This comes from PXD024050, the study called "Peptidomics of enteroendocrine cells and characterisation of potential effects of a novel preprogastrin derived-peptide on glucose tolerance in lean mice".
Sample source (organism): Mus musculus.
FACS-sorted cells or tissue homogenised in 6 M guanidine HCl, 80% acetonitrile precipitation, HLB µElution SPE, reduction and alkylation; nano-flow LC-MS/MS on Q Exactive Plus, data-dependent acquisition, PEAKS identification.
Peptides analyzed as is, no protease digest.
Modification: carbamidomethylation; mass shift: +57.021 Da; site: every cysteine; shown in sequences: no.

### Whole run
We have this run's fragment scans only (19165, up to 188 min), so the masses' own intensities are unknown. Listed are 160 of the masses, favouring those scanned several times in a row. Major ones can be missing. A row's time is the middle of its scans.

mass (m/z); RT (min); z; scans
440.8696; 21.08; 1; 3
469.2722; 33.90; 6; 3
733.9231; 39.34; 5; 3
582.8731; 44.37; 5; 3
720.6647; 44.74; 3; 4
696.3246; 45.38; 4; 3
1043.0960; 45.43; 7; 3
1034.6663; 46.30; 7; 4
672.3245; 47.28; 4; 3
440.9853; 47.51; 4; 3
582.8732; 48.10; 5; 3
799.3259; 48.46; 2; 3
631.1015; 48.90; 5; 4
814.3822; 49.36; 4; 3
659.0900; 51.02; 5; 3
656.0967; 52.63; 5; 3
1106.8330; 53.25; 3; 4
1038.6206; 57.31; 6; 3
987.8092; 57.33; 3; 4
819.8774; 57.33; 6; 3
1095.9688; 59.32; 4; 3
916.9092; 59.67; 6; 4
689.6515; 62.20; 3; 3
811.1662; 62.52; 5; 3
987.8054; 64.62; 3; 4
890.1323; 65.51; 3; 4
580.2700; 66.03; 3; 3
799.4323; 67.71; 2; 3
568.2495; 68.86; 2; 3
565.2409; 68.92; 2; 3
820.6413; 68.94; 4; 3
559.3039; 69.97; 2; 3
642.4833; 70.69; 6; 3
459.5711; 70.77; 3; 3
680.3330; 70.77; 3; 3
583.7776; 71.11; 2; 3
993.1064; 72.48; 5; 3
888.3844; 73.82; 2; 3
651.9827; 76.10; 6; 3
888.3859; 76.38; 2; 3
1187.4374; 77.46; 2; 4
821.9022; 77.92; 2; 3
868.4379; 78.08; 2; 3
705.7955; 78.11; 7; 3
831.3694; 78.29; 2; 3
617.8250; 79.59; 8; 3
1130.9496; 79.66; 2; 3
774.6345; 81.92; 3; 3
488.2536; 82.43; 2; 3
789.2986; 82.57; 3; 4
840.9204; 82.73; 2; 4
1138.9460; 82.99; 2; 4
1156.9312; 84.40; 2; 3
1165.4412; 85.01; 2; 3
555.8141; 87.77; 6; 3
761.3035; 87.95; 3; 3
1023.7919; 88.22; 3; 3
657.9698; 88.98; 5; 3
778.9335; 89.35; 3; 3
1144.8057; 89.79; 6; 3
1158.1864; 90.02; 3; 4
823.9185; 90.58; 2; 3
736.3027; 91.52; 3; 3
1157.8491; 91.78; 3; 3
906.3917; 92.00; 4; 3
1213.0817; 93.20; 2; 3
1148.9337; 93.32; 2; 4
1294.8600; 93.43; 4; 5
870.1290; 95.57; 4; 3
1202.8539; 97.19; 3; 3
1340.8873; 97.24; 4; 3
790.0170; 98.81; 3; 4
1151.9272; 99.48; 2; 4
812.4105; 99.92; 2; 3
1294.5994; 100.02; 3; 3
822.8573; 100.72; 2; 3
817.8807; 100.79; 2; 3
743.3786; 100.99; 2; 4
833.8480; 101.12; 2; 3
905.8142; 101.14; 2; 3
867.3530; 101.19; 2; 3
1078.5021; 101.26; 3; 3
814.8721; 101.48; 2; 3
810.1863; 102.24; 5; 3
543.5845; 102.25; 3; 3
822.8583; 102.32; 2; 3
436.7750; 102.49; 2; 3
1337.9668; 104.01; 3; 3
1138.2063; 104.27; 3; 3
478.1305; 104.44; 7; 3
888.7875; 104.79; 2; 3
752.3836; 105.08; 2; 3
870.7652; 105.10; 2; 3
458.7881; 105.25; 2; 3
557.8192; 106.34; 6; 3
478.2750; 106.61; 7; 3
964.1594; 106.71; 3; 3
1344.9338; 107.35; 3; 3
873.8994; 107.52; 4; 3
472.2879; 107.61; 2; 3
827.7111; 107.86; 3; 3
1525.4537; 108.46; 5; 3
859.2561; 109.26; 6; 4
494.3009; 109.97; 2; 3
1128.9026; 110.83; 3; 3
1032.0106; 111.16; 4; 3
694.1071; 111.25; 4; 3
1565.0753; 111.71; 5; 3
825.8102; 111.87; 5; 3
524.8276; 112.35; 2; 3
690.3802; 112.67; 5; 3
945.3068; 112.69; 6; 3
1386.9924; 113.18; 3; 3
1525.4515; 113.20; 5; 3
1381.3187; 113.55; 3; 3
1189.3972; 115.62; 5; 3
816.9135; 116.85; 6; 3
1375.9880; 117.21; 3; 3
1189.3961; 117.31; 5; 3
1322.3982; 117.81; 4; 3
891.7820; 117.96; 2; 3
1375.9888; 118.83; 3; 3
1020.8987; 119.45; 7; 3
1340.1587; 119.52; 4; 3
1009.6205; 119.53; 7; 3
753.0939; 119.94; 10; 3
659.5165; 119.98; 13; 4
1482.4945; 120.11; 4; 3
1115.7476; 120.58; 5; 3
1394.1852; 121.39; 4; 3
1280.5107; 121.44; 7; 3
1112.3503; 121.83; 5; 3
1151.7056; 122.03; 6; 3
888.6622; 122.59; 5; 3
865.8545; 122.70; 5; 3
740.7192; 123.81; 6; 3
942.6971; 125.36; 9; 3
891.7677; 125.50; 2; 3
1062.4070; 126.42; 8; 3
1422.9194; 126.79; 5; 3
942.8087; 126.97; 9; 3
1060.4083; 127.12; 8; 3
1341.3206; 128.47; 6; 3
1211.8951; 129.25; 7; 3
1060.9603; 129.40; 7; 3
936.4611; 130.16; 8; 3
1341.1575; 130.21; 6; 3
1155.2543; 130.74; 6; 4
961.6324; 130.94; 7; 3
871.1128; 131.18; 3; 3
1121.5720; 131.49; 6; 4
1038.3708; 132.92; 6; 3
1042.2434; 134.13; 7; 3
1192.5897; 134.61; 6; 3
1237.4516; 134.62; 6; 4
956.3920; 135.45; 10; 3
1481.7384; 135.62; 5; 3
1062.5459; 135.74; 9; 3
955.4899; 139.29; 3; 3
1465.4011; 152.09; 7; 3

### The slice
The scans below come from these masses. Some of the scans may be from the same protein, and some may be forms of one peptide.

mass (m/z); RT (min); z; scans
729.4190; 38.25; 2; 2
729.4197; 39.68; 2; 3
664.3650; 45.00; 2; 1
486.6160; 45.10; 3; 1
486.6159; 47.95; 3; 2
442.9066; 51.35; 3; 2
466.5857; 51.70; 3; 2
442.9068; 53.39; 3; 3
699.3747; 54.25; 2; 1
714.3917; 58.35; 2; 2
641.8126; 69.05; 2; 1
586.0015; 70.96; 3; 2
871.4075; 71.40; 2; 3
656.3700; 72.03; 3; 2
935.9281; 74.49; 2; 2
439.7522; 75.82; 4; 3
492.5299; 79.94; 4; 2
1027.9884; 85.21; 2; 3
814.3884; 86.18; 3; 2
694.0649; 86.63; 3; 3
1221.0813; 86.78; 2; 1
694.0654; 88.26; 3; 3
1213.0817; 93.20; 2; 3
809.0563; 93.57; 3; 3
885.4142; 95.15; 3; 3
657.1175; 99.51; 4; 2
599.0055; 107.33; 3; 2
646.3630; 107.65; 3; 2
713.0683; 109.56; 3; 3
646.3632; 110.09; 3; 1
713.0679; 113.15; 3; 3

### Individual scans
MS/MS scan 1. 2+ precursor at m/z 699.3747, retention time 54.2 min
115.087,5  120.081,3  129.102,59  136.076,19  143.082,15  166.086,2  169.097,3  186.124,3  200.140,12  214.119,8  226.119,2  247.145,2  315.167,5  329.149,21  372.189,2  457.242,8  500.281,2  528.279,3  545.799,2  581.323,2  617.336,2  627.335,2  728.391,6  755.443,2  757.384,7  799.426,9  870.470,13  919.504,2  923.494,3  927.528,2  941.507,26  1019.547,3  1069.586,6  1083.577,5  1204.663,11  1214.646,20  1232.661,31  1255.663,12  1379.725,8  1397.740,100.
Identified fragments: 166.086 (y1 +F); 329.149 (y2 +Y); 457.242 (y3 +K); 528.279 (y4 +A); 1083.577 (y9); 1255.663 (y11 +AT); 143.082 (b2 +AA); 214.119 (b3 +A); 315.167 (b4 +T); 372.189 (b5 +G); 500.281 (b6 +K); 757.384 (b8 +QE); 870.470 (b9 +L); 941.507 (b10 +A); 1069.586 (b11 +K); 1232.661 (b12 +Y); 923.494 (b10-H2O); 1214.646 (b12-H2O); 115.087 (a2); 186.124 (a3); 1204.663 (a12); 1397.740 (precursor); 200.140 (internal-AK); 120.081 (Imm-F); 136.076 (Imm-Y)
Best match: AAATGKQELAKYF, 0.99

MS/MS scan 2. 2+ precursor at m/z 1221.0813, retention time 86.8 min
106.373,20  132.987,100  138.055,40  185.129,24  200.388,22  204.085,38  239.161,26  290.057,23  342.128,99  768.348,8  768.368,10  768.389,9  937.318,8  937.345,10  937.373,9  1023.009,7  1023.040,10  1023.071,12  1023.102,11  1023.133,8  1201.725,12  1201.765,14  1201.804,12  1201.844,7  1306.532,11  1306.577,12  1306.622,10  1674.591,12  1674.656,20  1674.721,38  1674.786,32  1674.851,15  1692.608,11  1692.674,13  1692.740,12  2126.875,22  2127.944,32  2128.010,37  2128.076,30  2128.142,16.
Identified fragments: 1306.577 (y10); 2128.010 (y18); 185.129 (b2 +AL); 768.368 (b7)
Best match: ALEPEDLPQAAEQDEM(ox)RLELQ, 0.60

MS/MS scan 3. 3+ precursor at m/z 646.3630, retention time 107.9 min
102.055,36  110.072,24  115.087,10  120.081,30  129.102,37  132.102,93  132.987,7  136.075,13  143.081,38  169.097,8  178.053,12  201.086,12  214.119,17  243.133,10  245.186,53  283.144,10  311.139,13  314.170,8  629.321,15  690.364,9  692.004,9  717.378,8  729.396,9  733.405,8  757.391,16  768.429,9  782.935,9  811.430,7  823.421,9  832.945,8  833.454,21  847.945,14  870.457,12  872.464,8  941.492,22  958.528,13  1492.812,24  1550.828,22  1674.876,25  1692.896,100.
Against scan 1, the neutral mass is about 539.33 Da heavier. Shared peaks include scan 1's b2, b3, b8, b9 and b10.
Identified fragments: 132.102 (y1 +L); 245.186 (y2 +L); 143.081 (b2 +AA); 214.119 (b3 +A); 757.391 (b8); 870.457 (b9 +L); 941.492 (b10 +A); 690.364 (b13^2 +KYF); 1492.812 (b14 +L); 1692.896 (b16 +AE); 1674.876 (b16-H2O); 115.087 (a2); 201.086 (internal-AE); 243.133 (internal-EL); 283.144 (internal-YF-CO); 311.139 (internal-YF); 314.170 (internal-ELA); 102.055 (Imm-E); 120.081 (Imm-F); 136.075 (Imm-Y)
Best match: AAATGKQELAKYFLAELL, 0.99

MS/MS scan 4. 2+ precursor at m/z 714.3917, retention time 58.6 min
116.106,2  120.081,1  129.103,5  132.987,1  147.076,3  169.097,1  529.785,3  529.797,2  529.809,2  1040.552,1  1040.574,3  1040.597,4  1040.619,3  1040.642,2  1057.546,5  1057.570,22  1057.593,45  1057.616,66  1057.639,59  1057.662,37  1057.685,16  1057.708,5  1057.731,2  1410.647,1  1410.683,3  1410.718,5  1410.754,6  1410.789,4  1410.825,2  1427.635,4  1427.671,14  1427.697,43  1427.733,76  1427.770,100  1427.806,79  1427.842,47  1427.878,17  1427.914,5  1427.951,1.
Identified fragments: 147.076 (y1 +Q); 1057.616 (y8); 169.097 (b2 +AP); 1040.597 (y8-NH3); 1427.770 (precursor); 120.081 (Imm-F)
Best match: APSDPRLRQFLQ, 0.90

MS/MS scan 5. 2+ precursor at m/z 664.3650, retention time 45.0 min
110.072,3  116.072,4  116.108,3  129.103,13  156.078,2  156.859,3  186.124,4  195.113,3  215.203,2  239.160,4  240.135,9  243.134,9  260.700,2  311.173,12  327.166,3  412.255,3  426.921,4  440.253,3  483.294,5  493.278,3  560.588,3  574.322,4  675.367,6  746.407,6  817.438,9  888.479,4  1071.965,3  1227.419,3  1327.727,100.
Identified fragments: 574.322 (y5); 675.367 (y6 +T); 746.407 (y7 +A); 817.438 (y8 +A); 888.479 (y9 +A); 240.135 (b2 +(pyro)-QK); 327.166 (b3 +S); 440.253 (b4 +L); 243.134 (y2-H2O); 493.278 (b5-H2O); 412.255 (a4); 1327.727 (precursor)
Best match: (pyro)-QKSLAAATGKQEL, 0.99

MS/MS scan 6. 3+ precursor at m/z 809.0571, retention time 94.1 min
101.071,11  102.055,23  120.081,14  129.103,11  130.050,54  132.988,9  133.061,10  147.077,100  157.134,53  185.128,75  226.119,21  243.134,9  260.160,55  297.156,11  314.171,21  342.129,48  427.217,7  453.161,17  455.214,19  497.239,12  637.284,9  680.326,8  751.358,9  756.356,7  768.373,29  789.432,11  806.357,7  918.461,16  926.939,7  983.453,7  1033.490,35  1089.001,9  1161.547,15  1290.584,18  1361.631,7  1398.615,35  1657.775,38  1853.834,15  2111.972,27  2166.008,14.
Identified fragments: 147.077 (y1 +Q); 260.160 (y2 +L); 789.432 (y6); 918.461 (y7 +E); 1033.490 (y8 +D); 1161.547 (y9 +Q); 1290.584 (y10 +E); 1361.631 (y11 +A); 1657.775 (y14 +PQA); 2111.972 (y18); 185.128 (b2 +AL); 314.171 (b3 +E); 768.373 (b7); 2166.008 (b19); 130.050 (y1-NH3); 243.134 (y2-NH3); 637.284 (b6-H2O); 157.134 (a2); 226.119 (internal-PQ); 297.156 (internal-PQA); 342.129 (internal-PED); 455.214 (internal-PEDL); 680.326 (internal-PEDLPQ); 101.071 (Imm-Q); 102.055 (Imm-E)
Best match: ALEPEDLPQAAEQDEMRLELQ, 0.99

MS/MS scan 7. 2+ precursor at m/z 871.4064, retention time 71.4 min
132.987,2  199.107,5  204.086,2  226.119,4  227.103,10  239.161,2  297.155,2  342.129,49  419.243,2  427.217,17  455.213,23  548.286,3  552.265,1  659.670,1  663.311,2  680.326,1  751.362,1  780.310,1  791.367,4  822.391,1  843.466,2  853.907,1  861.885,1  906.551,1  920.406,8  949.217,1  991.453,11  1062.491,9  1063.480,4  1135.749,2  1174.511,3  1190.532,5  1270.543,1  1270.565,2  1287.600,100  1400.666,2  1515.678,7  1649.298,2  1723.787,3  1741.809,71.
Identified fragments: 419.243 (y3 +MRL); 548.286 (y4 +E); 663.311 (y5 +D); 791.367 (y6 +Q); 920.406 (y7 +E); 991.453 (y8 +A); 1062.491 (y9 +A); 1190.532 (y10 +Q); 1287.600 (y11 +P); 1400.666 (y12 +L); 227.103 (b2 +PE); 342.129 (b3 +D); 455.213 (b4 +L); 552.265 (b5 +P); 680.326 (b6 +Q); 751.362 (b7 +A); 822.391 (b8 +A); 1270.565 (y11-NH3); 199.107 (a2); 427.217 (a4); 1741.809 (precursor); 226.119 (internal-PQ); 297.155 (internal-PQA)
Best match: PEDLPQAAEQDEMRL, 0.99

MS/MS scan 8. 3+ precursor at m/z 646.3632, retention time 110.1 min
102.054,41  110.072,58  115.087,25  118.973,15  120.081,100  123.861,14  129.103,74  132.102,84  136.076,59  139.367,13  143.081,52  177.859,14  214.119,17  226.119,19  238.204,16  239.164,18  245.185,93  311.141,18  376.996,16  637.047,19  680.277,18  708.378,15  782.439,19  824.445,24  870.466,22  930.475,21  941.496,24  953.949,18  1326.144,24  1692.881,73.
The same precursor as scan 3, but 2 min later. Shared peaks include scan 3's b2, b3, b9, b10, b16, y1 and y2.
Identified fragments: 132.102 (y1 +L); 245.185 (y2 +L); 143.081 (b2 +AA); 214.119 (b3 +A); 870.466 (b9); 941.496 (b10 +A); 1692.881 (b16); 115.087 (a2); 311.141 (internal-YF); 102.054 (Imm-E); 120.081 (Imm-F); 136.076 (Imm-Y)
Best match: AAATGKQELAKYFLAELL, 0.90

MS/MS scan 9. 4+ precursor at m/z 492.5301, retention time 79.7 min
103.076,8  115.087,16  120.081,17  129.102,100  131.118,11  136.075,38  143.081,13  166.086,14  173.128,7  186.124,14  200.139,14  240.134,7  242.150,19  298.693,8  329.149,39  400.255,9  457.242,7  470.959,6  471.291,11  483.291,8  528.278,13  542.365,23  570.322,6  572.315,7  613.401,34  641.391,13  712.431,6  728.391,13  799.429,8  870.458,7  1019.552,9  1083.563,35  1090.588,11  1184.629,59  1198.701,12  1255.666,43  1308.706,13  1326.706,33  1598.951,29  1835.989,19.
Compared with scan 1, this peptide measures about 569.36 Da heavier. Shared peaks include that scan's y1, y2, y3, y4 and y11. Shifted by that mass: scan 1's b2 to 712.431 (b7 here).
Identified fragments: 166.086 (y1 +F); 329.149 (y2 +Y); 457.242 (y3 +K); 528.278 (y4 +A); 1184.629 (y10); 1255.666 (y11 +A); 1326.706 (y12 +A); 799.429 (y15^2 +SLA); 242.150 (b2 +LQ); 641.391 (b6); 712.431 (b7 +A); 1835.989 (y17-H2O); 613.401 (a6); 115.087 (internal-AA-CO); 143.081 (internal-AA); 186.124 (internal-GK); 200.139 (internal-AK); 400.255 (internal-KSLA); 120.081 (Imm-F); 136.075 (Imm-Y)
Best match: LQKSLAAATGKQELAKYF, 0.99

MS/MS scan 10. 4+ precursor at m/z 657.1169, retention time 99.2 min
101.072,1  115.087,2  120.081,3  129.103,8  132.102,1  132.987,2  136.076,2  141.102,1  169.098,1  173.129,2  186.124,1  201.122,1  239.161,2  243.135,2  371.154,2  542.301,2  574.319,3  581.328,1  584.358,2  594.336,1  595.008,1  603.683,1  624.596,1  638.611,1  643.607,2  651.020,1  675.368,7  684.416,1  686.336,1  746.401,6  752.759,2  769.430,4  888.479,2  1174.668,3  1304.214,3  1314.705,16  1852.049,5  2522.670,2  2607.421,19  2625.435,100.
Compared with scan 5, this peptide measures about 1297.72 Da heavier. Recurring here: that scan's y5, y6, y7 and y9.
Identified fragments: 132.102 (y1 +L); 574.319 (y5); 675.368 (y6 +T); 746.401 (y7 +A); 888.479 (y9 +AA); 169.098 (b2 +AP); 371.154 (b4 +SD); 769.430 (b13^2); 542.301 (b14^3 +S); 603.683 (b16^3 +LA); 243.135 (y2-H2O); 141.102 (a2); 2625.435 (precursor); 101.072 (Imm-Q); 120.081 (Imm-F)
Best match: APSDPRLRQFLQKSLAAATGKQEL, 0.90

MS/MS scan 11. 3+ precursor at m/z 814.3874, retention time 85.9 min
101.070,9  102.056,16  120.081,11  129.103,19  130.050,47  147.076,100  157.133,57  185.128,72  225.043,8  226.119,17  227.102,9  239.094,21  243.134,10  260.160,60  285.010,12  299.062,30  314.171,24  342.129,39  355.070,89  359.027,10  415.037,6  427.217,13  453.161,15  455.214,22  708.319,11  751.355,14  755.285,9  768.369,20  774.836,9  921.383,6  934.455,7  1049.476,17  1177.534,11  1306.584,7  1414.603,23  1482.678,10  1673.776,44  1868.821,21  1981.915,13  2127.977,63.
Compared with scan 6, the neutral mass is about 15.99 Da heavier. Recurring here: scan 6's b2, b3, b7, y1 and y2. Shifted by that mass: scan 6's y7 to 934.455, y8 to 1049.476, y9 to 1177.534, y10 to 1306.584, y14 to 1673.776.
Identified fragments: 147.076 (y1 +Q); 260.160 (y2 +L); 934.455 (y7); 1049.476 (y8 +D); 1177.534 (y9 +Q); 1306.584 (y10 +E); 1673.776 (y14); 2127.977 (y18); 185.128 (b2 +AL); 314.171 (b3 +E); 768.369 (b7); 130.050 (y1-NH3); 243.134 (y2-NH3); 157.133 (a2); 226.119 (internal-PQ); 227.102 (internal-EP); 342.129 (internal-PED); 455.214 (internal-PEDL); 101.070 (Imm-Q); 102.056 (Imm-E)
Best match: ALEPEDLPQAAEQDEM(ox)RLELQ, 0.90

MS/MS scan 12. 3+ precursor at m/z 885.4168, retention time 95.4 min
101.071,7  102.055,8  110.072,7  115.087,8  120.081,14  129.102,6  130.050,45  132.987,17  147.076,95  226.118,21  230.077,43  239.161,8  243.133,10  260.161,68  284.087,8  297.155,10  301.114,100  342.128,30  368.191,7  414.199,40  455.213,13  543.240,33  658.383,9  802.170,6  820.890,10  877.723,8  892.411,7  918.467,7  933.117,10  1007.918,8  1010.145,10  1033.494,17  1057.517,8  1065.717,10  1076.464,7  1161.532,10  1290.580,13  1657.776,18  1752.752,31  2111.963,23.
Against scan 6, this peptide measures about 229.08 Da heavier. The peaks in common include scan 6's y1, y2, y7, y8, y10, y14 and y18. Shifted by that mass: that scan's b2 to 414.199 (b4 here), b3 to 543.240 (b5 here).
Identified fragments: 147.076 (y1 +Q); 260.161 (y2 +L); 658.383 (y5 +RLE); 918.467 (y7 +EM); 1033.494 (y8 +D); 1290.580 (y10 +EQ); 1657.776 (y14); 2111.963 (y18); 230.077 (b2 +ND); 301.114 (b3 +A); 414.199 (b4 +L); 543.240 (b5 +E); 130.050 (y1-NH3); 243.133 (y2-NH3); 820.890 (y14-NH3^2); 284.087 (b3-NH3); 226.118 (internal-PQ); 297.155 (internal-PQA); 342.128 (internal-PED); 368.191 (internal-PQAA); 455.213 (internal-PEDL); 101.071 (Imm-Q); 102.055 (Imm-E)
Best match: NDALEPEDLPQAAEQDEMRLELQ, 0.99

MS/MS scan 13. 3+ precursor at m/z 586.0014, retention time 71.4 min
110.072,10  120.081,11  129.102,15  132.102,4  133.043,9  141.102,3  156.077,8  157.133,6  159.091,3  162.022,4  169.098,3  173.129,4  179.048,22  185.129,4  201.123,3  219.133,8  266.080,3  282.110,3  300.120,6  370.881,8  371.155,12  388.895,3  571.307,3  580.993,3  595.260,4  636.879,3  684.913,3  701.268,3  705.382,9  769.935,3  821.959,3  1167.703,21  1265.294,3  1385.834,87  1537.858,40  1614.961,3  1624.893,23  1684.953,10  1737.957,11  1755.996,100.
Compared with scan 10, this peptide measures about 869.46 Da lighter. Recurring here: scan 10's b2, b4 and y1.
Identified fragments: 132.102 (y1 +L); 219.133 (y2 +S); 1385.834 (y11); 1684.953 (y14 +PSD); 169.098 (b2 +AP); 371.155 (b4 +SD); 705.382 (b12^2); 1537.858 (b13 +K); 1624.893 (b14 +S); 201.123 (y2-H2O); 684.913 (y11-NH3^2); 141.102 (a2); 282.110 (internal-PSD-H2O); 300.120 (internal-PSD); 120.081 (Imm-F)
Best match: APSDPRLRQFLQKSL, 0.90

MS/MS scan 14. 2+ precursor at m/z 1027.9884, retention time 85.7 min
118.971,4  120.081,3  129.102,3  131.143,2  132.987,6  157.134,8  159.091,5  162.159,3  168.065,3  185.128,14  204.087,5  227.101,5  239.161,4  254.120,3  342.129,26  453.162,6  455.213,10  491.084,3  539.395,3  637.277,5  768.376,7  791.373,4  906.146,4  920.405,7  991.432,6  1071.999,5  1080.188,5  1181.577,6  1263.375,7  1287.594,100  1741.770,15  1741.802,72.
Against scan 7, the neutral mass is about 313.16 Da heavier. Recurring here: scan 7's y6, y7 and y11. Moved by the same mass: scan 7's b4 to 768.376 (b7 here).
Identified fragments: 791.373 (y6); 920.405 (y7 +E); 1287.594 (y11); 1741.802 (y15); 185.128 (b2 +AL); 768.376 (b7); 637.277 (b6-H2O); 157.134 (a2); 227.101 (internal-EP); 342.129 (internal-PED); 455.213 (internal-PEDL)
Best match: ALEPEDLPQAAEQDEMRL, 0.90

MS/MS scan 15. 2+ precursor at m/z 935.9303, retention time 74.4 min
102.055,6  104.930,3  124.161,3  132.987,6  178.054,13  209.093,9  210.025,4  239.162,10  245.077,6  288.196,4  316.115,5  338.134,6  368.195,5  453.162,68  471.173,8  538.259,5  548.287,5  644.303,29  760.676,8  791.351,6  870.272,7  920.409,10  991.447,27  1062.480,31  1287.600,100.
Compared with scan 7, this peptide measures about 129.05 Da heavier. The peaks in common include that scan's y4, y7, y8, y9 and y11. Shifted by that mass: scan 7's b3 to 471.173 (b4 here).
Identified fragments: 548.287 (y4); 920.409 (y7 +EQD); 991.447 (y8 +A); 1062.480 (y9 +A); 1287.600 (y11 +PQ); 644.303 (y11^2); 471.173 (b4); 209.093 (b2-H2O); 338.134 (b3-H2O); 453.162 (b4-H2O); 791.351 (b7-H2O); 102.055 (a1); 245.077 (internal-ED); 368.195 (internal-PQAA)
Best match: EPEDLPQAAEQDEMRL, 0.90

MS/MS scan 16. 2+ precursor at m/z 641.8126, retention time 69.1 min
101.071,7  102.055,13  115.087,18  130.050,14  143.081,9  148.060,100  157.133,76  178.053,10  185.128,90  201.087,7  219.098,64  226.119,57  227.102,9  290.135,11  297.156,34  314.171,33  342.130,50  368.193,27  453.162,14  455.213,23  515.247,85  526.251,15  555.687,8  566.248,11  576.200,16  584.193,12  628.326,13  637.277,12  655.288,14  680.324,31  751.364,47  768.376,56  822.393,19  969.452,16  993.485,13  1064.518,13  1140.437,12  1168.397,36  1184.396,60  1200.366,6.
Relative to scan 14, the neutral mass is about 772.35 Da lighter. The peaks in common include scan 14's b2 and b7. Shifted by that mass: that scan's y11 to 515.247 (y5 here), y15 to 969.452 (y9 here).
Identified fragments: 148.060 (y1 +E); 219.098 (y2 +A); 290.135 (y3 +A); 515.247 (y5 +PQ); 628.326 (y6 +L); 969.452 (y9 +PED); 185.128 (b2 +AL); 314.171 (b3 +E); 655.288 (b6 +PED); 768.376 (b7 +L); 993.485 (b9 +PQ); 1064.518 (b10 +A); 130.050 (y1-H2O); 201.087 (y2-H2O); 637.277 (b6-H2O); 157.133 (a2); 115.087 (internal-AA-CO); 143.081 (internal-AA); 226.119 (internal-PQ); 227.102 (internal-EP); 297.156 (internal-PQA); 342.130 (internal-PED); 368.193 (internal-PQAA); 455.213 (internal-PEDL); 680.324 (internal-PEDLPQ); 101.071 (Imm-Q); 102.055 (Imm-E)
Best match: ALEPEDLPQAAE, 0.98

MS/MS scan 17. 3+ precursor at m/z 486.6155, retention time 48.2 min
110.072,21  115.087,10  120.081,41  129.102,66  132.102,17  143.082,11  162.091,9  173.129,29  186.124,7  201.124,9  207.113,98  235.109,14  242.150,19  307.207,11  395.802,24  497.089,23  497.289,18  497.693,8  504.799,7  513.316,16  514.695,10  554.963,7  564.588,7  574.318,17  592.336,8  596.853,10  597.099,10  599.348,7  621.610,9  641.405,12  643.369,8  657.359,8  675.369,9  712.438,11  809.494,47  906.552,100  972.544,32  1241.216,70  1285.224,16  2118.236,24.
Relative to scan 9, the neutral mass is about 509.27 Da lighter. Recurring here: scan 9's b2, b6 and b7. Shifted by that mass: scan 9's y10 to 675.369 (y6 here).
Identified fragments: 132.102 (y1 +L); 574.318 (y5); 675.369 (y6 +T); 242.150 (b2 +LQ); 641.405 (b6); 712.438 (b7 +A); 599.348 (b12^2); 657.359 (y6-H2O)
Best match: LQKSLAAATGKQEL, 0.90

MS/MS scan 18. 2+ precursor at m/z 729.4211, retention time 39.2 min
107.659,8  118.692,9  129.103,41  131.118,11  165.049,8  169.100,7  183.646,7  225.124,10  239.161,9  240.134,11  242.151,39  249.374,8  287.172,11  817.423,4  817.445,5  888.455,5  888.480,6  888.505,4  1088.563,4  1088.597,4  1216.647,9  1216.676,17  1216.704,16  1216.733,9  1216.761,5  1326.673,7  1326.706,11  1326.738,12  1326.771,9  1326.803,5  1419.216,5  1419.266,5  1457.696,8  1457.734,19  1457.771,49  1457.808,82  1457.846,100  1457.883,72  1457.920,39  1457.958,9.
Identified fragments: 817.445 (y8); 888.480 (y9 +A); 1088.597 (y11 +SL); 242.151 (b2 +LQ); 1326.738 (b13); 225.124 (b2-NH3)
Best match: LQKSLAAATGKQEL, 0.90

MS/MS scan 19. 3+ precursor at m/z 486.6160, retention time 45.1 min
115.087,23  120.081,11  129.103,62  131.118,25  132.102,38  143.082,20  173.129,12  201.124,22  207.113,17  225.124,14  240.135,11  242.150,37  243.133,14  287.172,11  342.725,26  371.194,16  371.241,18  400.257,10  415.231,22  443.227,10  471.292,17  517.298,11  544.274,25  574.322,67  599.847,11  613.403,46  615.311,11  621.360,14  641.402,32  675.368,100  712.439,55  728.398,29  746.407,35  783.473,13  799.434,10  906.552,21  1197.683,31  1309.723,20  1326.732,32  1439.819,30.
Same precursor as scan 17, but 3 min earlier. The peaks in common include scan 17's b2, b6, b7, y1, y5 and y6.
Identified fragments: 132.102 (y1 +L); 517.298 (y4 +KQE); 574.322 (y5 +G); 675.368 (y6 +T); 746.407 (y7 +A); 242.150 (b2 +LQ); 641.402 (b6); 712.439 (b7 +A); 783.473 (b8 +A); 1197.683 (b12); 1326.732 (b13 +E); 243.133 (y2-H2O); 371.194 (y3-H2O); 728.398 (y7-H2O); 799.434 (y8-H2O); 599.847 (y12-H2O^2); 225.124 (b2-NH3); 1309.723 (b13-NH3); 613.403 (a6); 115.087 (internal-AA-CO); 143.082 (internal-AA); 173.129 (internal-SL-CO); 201.124 (internal-SL); 287.172 (internal-TGK); 400.257 (internal-KSLA); 415.231 (internal-TGKQ); 443.227 (internal-GKQE)
Best match: LQKSLAAATGKQEL, 0.99

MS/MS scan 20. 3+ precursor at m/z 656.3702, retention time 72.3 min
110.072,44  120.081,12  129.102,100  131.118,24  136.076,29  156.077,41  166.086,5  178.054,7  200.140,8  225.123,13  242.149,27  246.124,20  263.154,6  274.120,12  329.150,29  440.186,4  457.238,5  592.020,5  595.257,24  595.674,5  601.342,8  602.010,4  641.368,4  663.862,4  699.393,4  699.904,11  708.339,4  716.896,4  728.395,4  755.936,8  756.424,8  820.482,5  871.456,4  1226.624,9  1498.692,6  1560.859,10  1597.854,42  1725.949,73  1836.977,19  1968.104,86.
The same neutral mass as scan 9, in a different charge state, but 7 min earlier. Shared peaks include scan 9's b2, y1, y2 and y3.
Identified fragments: 166.086 (y1 +F); 329.150 (y2 +Y); 457.238 (y3 +K); 641.368 (y5 +LA); 1597.854 (y15); 1725.949 (y16 +K); 242.149 (b2 +LQ); 663.862 (b13^2); 755.936 (b15^2 +LA); 1836.977 (y17-NH3); 225.123 (b2-NH3); 120.081 (Imm-F); 136.076 (Imm-Y)
Best match: LQKSLAAATGKQELAKYF, 0.90

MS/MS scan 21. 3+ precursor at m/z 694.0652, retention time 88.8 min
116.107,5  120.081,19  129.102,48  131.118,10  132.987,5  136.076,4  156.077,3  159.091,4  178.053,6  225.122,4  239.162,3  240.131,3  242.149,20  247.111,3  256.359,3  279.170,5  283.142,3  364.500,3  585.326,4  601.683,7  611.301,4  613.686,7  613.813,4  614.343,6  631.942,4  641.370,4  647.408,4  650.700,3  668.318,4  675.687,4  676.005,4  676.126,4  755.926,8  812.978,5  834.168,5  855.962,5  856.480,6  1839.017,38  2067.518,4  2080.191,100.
Compared with scan 9, the neutral mass is about 113.08 Da heavier. The peaks in common include scan 9's b2. Shifted by that mass, divided by the ion's charge: that scan's y1 to 279.170 (y2 here), y4 to 641.370 (y5 here), y15^2 to 855.962 (y16^2 here).
Identified fragments: 279.170 (y2 +FL); 641.370 (y5 +AKY); 855.962 (y16^2); 1839.017 (y17 +K); 242.149 (b2 +LQ); 755.926 (b15^2); 225.122 (b2-NH3); 120.081 (Imm-F); 136.076 (Imm-Y)
Best match: LQKSLAAATGKQELAKYFL, 0.90

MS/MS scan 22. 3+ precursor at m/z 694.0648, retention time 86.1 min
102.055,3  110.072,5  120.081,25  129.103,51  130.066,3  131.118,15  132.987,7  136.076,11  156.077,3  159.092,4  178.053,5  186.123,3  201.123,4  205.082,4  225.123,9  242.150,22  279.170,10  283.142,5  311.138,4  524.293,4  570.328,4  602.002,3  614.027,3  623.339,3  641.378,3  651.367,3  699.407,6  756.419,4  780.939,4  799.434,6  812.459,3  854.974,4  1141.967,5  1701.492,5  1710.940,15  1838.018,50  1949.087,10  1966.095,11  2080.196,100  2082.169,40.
Relative to scan 9, this peptide measures about 113.08 Da heavier. Recurring here: scan 9's b2. Shifted by that mass: that scan's y1 to 279.170 (y2 here), y3 to 570.328 (y4 here).
Identified fragments: 279.170 (y2 +FL); 570.328 (y4 +KY); 812.459 (y15^2); 1710.940 (y16 +S); 242.150 (b2 +LQ); 1949.087 (b18); 225.123 (b2-NH3); 102.055 (Imm-E); 120.081 (Imm-F); 136.076 (Imm-Y)
Best match: LQKSLAAATGKQELAKYFL, 0.90

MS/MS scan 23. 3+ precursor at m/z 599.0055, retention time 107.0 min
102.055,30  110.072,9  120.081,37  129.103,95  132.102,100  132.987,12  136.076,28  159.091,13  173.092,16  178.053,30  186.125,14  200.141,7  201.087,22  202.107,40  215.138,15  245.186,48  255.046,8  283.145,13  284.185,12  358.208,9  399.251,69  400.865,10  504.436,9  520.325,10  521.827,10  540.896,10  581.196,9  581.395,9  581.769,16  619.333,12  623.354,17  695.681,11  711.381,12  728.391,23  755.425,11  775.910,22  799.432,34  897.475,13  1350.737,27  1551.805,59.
Against scan 3, the neutral mass is about 142.07 Da lighter. Recurring here: that scan's y1 and y2. Moved by the same mass, divided by the ion's charge: that scan's b9 to 728.391 (b7 here), b10 to 799.432 (b8 here), b13^2 to 619.333 (b11^2 here), b14 to 1350.737 (b12 here).
Identified fragments: 132.102 (y1 +L); 245.186 (y2 +L); 173.092 (b2 +AT); 358.208 (b4 +GK); 728.391 (b7 +QEL); 799.432 (b8 +A); 619.333 (b11^2 +KYF); 1350.737 (b12 +L); 711.381 (b13^2 +A); 775.910 (b14^2 +E); 102.055 (Imm-E); 120.081 (Imm-F); 136.076 (Imm-Y)
Best match: ATGKQELAKYFLAELL, 0.99

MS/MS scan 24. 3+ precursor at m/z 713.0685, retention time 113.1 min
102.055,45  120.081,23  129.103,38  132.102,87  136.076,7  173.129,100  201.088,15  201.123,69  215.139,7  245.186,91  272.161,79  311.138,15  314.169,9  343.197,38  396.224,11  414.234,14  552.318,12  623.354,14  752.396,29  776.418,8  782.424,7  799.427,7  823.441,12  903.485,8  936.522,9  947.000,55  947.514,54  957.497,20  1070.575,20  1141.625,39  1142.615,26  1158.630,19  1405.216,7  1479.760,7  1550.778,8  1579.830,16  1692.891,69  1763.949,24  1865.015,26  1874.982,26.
Compared with scan 8, the neutral mass is about 200.12 Da heavier. Recurring here: scan 8's y1 and y2. Shifted by that mass: that scan's b2 to 343.197 (b4 here), b3 to 414.234 (b5 here), b9 to 1070.575 (b11 here), b10 to 1141.625 (b12 here).
Identified fragments: 132.102 (y1 +L); 245.186 (y2 +L); 201.123 (b2 +SL); 272.161 (b3 +A); 343.197 (b4 +A); 414.234 (b5 +A); 957.497 (b10); 1070.575 (b11 +L); 1141.625 (b12 +A); 1579.830 (b15 +KYF); 1763.949 (b17 +LA); 947.000 (b18^2 +E); 396.224 (b5-H2O); 1874.982 (b18-H2O); 173.129 (a2); 201.088 (internal-AE); 311.138 (internal-YF); 314.169 (internal-ELA); 552.318 (internal-KYFL); 102.055 (Imm-E); 120.081 (Imm-F); 136.076 (Imm-Y)
Best match: SLAAATGKQELAKYFLAELL, 0.99

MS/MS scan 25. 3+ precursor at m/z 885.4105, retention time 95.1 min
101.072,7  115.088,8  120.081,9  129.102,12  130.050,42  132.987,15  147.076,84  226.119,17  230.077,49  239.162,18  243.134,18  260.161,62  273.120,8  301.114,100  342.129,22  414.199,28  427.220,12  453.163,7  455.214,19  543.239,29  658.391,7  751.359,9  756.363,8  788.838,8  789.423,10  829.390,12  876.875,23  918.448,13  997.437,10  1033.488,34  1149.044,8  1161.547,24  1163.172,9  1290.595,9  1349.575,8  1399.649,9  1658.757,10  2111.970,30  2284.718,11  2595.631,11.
Same precursor as scan 12 and at about the same time. The peaks in common include scan 12's b4, b5, y1, y2, y5, y8, y10 and y18.
Identified fragments: 147.076 (y1 +Q); 260.161 (y2 +L); 658.391 (y5 +RLE); 789.423 (y6 +M); 1033.488 (y8 +DE); 1161.547 (y9 +Q); 1290.595 (y10 +E); 829.390 (y14^2); 2111.970 (y18); 230.077 (b2 +ND); 301.114 (b3 +A); 414.199 (b4 +L); 543.239 (b5 +E); 997.437 (b9); 130.050 (y1-NH3); 243.134 (y2-NH3); 273.120 (a3); 226.119 (internal-PQ); 342.129 (internal-PED); 455.214 (internal-PEDL); 101.072 (Imm-Q)
Best match: NDALEPEDLPQAAEQDEMRLELQ, 0.99

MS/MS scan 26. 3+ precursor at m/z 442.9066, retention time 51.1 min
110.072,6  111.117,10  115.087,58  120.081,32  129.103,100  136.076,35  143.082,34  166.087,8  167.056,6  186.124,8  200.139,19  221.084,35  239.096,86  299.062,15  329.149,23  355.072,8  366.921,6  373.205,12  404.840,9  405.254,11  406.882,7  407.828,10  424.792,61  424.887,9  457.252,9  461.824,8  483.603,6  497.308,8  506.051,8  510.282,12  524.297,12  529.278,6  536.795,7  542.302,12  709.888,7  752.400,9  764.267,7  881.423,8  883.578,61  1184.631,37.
Relative to scan 1, this peptide measures about 71.04 Da lighter. The peaks in common include scan 1's b2, y1, y2 and y3. Moved by the same mass: that scan's y11 to 1184.631 (y10 here).
Identified fragments: 166.087 (y1 +F); 329.149 (y2 +Y); 457.252 (y3 +K); 542.302 (y9^2); 1184.631 (y10 +T); 143.082 (b2 +AA); 752.400 (y6-H2O); 881.423 (y7-NH3); 115.087 (a2); 120.081 (Imm-F); 136.076 (Imm-Y)
Best match: AATGKQELAKYF, 0.90

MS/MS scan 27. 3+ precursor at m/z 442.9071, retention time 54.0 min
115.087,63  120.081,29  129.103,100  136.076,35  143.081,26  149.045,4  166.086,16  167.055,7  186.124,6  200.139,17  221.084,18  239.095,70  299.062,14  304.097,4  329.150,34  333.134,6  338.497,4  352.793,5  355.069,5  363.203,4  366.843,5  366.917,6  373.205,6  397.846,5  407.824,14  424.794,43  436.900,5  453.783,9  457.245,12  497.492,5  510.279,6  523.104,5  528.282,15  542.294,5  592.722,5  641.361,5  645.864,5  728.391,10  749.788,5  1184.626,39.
Same precursor as scan 26, but 3 min later. Recurring here: scan 26's b2, y1, y2, y3, y9^2 and y10.
Identified fragments: 166.086 (y1 +F); 329.150 (y2 +Y); 457.245 (y3 +K); 528.282 (y4 +A); 641.361 (y5 +L); 542.294 (y9^2); 1184.626 (y10 +T); 143.081 (b2 +AA); 115.087 (a2); 436.900 (precursor-H2O^3); 186.124 (internal-GK); 200.139 (internal-AK); 363.203 (internal-AKY); 120.081 (Imm-F); 136.076 (Imm-Y)
Best match: AATGKQELAKYF, 0.99

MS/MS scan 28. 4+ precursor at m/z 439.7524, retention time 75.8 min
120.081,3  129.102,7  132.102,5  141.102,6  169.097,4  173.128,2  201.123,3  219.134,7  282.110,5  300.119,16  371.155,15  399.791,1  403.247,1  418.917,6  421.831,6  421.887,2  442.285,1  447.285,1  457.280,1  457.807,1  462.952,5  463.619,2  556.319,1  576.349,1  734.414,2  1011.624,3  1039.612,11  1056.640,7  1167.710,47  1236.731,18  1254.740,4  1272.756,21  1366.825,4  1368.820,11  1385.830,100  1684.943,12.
The same neutral mass as scan 13, at another charge, but 4 min later. Recurring here: scan 13's b2, b4, y1, y2, y11 and y14.
Identified fragments: 132.102 (y1 +L); 219.134 (y2 +S); 1385.830 (y11); 1684.943 (y14 +PSD); 169.097 (b2 +AP); 371.155 (b4 +SD); 201.123 (y2-H2O); 457.280 (y4-H2O); 1368.820 (y11-NH3); 141.102 (a2); 282.110 (internal-PSD-H2O); 300.119 (internal-PSD); 120.081 (Imm-F)
Best match: APSDPRLRQFLQKSL, 0.90

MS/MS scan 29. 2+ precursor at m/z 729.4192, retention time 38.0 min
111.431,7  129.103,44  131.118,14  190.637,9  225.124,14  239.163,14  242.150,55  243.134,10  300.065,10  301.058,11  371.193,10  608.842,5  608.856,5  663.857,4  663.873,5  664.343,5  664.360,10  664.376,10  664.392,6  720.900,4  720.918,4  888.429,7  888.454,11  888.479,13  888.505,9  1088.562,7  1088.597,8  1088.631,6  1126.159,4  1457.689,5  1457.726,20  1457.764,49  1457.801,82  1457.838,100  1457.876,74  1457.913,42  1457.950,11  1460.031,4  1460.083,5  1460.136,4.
The same precursor as scan 18. Shared peaks include that scan's b2, y9 and y11.
Identified fragments: 888.479 (y9); 1088.597 (y11 +SL); 242.150 (b2 +LQ); 663.873 (b13^2); 243.134 (y2-H2O); 371.193 (y3-H2O); 664.360 (y13-NH3^2); 225.124 (b2-NH3); 1457.838 (precursor)
Best match: LQKSLAAATGKQEL, 0.90

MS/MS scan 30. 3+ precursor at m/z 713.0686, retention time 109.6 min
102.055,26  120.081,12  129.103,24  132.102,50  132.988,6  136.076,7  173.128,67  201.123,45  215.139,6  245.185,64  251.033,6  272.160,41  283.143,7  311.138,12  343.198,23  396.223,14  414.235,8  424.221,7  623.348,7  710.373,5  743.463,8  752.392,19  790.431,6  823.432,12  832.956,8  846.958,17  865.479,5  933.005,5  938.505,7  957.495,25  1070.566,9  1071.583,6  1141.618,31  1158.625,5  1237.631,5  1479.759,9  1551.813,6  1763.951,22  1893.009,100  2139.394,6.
Same precursor as scan 24, but 4 min earlier. Recurring here: that scan's b4, b5, b10, b11, b12, b17, y1 and y2.
Identified fragments: 132.102 (y1 +L); 245.185 (y2 +L); 201.123 (b2 +SL); 272.160 (b3 +A); 343.198 (b4 +A); 414.235 (b5 +A); 957.495 (b10); 1070.566 (b11 +L); 1141.618 (b12 +A); 790.431 (b15^2 +KYF); 846.958 (b16^2 +L); 1763.951 (b17 +A); 1893.009 (b18 +E); 396.223 (b5-H2O); 938.505 (b18-NH3^2); 173.128 (a2); 283.143 (internal-YF-CO); 311.138 (internal-YF); 424.221 (internal-YFL); 102.055 (Imm-E); 120.081 (Imm-F); 136.076 (Imm-Y)
Best match: SLAAATGKQELAKYFLAELL, 0.99

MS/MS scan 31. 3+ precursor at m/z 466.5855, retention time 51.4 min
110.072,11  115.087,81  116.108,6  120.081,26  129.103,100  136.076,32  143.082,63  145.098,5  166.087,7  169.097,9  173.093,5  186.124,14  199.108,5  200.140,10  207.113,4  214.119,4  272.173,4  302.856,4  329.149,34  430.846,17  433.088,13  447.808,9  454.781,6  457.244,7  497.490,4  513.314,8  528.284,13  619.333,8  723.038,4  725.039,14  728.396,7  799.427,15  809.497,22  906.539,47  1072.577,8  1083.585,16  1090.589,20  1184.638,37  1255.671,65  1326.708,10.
The same neutral mass as scan 1, in a different charge state, but 3 min earlier. Recurring here: that scan's b2, b3, y1, y2, y3, y4, y9 and y11.
Identified fragments: 166.087 (y1 +F); 329.149 (y2 +Y); 457.244 (y3 +K); 528.284 (y4 +A); 1083.585 (y9); 1184.638 (y10 +T); 1255.671 (y11 +A); 1326.708 (y12 +A); 143.082 (b2 +AA); 214.119 (b3 +A); 619.333 (y11-H2O^2); 115.087 (a2); 186.124 (a3); 145.098 (internal-AT-CO); 173.093 (internal-AT); 200.140 (internal-AK); 120.081 (Imm-F); 136.076 (Imm-Y)
Best match: AAATGKQELAKYF, 0.99

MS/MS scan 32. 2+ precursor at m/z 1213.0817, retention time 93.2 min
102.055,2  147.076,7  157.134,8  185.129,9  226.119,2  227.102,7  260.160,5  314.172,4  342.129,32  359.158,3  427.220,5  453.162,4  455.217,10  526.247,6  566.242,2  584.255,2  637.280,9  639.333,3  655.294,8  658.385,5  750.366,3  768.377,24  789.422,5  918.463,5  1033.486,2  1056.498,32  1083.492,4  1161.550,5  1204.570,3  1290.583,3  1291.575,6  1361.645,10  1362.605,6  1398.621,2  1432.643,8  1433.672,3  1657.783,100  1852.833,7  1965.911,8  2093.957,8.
Same neutral mass as scan 6, in a different charge state. The peaks in common include scan 6's y2, y6, y7, y8, y9, y10, y11 and y14.
Identified fragments: 147.076 (y1 +Q); 260.160 (y2 +L); 658.385 (y5 +RLE); 789.422 (y6 +M); 918.463 (y7 +E); 1033.486 (y8 +D); 1161.550 (y9 +Q); 1290.583 (y10 +E); 1361.645 (y11 +A); 1657.783 (y14 +PQA); 1056.498 (y18^2); 185.129 (b2 +AL); 314.172 (b3 +E); 655.294 (b6 +PED); 768.377 (b7 +L); 1083.492 (b19^2); 2093.957 (y18-H2O); 637.280 (b6-H2O); 750.366 (b7-H2O); 157.134 (a2); 1204.570 (precursor-NH3^2); 226.119 (internal-PQ); 227.102 (internal-EP); 342.129 (internal-PED); 102.055 (Imm-E)
Best match: ALEPEDLPQAAEQDEMRLELQ, 0.99

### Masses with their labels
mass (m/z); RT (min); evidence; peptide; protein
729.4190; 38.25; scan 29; LQKSLAAATGKQEL; Sst
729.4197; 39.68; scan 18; LQKSLAAATGKQEL; Sst
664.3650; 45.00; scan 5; (pyro)-QKSLAAATGKQEL; Sst
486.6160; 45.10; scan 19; LQKSLAAATGKQEL; Sst
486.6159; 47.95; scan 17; LQKSLAAATGKQEL; Sst
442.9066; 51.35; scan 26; AATGKQELAKYF; Sst
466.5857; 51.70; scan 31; AAATGKQELAKYF; Sst
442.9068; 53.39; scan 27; AATGKQELAKYF; Sst
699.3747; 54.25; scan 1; AAATGKQELAKYF; Sst
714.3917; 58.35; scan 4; APSDPRLRQFLQ; Sst
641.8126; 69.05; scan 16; ALEPEDLPQAAE; Sst
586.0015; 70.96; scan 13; APSDPRLRQFLQKSL; Sst
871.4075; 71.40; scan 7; PEDLPQAAEQDEMRL; Sst
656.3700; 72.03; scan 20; LQKSLAAATGKQELAKYF; Sst
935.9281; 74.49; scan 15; EPEDLPQAAEQDEMRL; Sst
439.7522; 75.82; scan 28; APSDPRLRQFLQKSL; Sst
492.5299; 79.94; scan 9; LQKSLAAATGKQELAKYF; Sst
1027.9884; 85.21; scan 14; ALEPEDLPQAAEQDEMRL; Sst
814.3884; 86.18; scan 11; ALEPEDLPQAAEQDEM(ox)RLELQ; Sst
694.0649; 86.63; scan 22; LQKSLAAATGKQELAKYFL; Sst
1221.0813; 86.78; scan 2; ALEPEDLPQAAEQDEM(ox)RLELQ (uncertain); Sst, if the peptide is right
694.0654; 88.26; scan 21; LQKSLAAATGKQELAKYFL; Sst
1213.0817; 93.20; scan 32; ALEPEDLPQAAEQDEMRLELQ; Sst
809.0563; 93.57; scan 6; ALEPEDLPQAAEQDEMRLELQ; Sst
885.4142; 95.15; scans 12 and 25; NDALEPEDLPQAAEQDEMRLELQ; Sst
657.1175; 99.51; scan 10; APSDPRLRQFLQKSLAAATGKQEL; Sst
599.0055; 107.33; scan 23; ATGKQELAKYFLAELL; Sst
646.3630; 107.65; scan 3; AAATGKQELAKYFLAELL; Sst
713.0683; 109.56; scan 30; SLAAATGKQELAKYFLAELL; Sst
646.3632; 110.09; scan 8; AAATGKQELAKYFLAELL; Sst
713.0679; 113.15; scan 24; SLAAATGKQELAKYFLAELL; Sst

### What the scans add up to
- Scans 1, 3, 4, 5, 6, 7, 8, 9, 10, 11, 12, 13, 14, 15, 16, 17, 18, 19, 20, 21, 22, 23, 24, 25, 26, 27, 28, 29, 30, 31 and 32: 18 peptides of Somatostatin (Sst, P60041). These scans cover residues 25-57 and 65-87 of its 116 residues. Scan 2 may belong here too.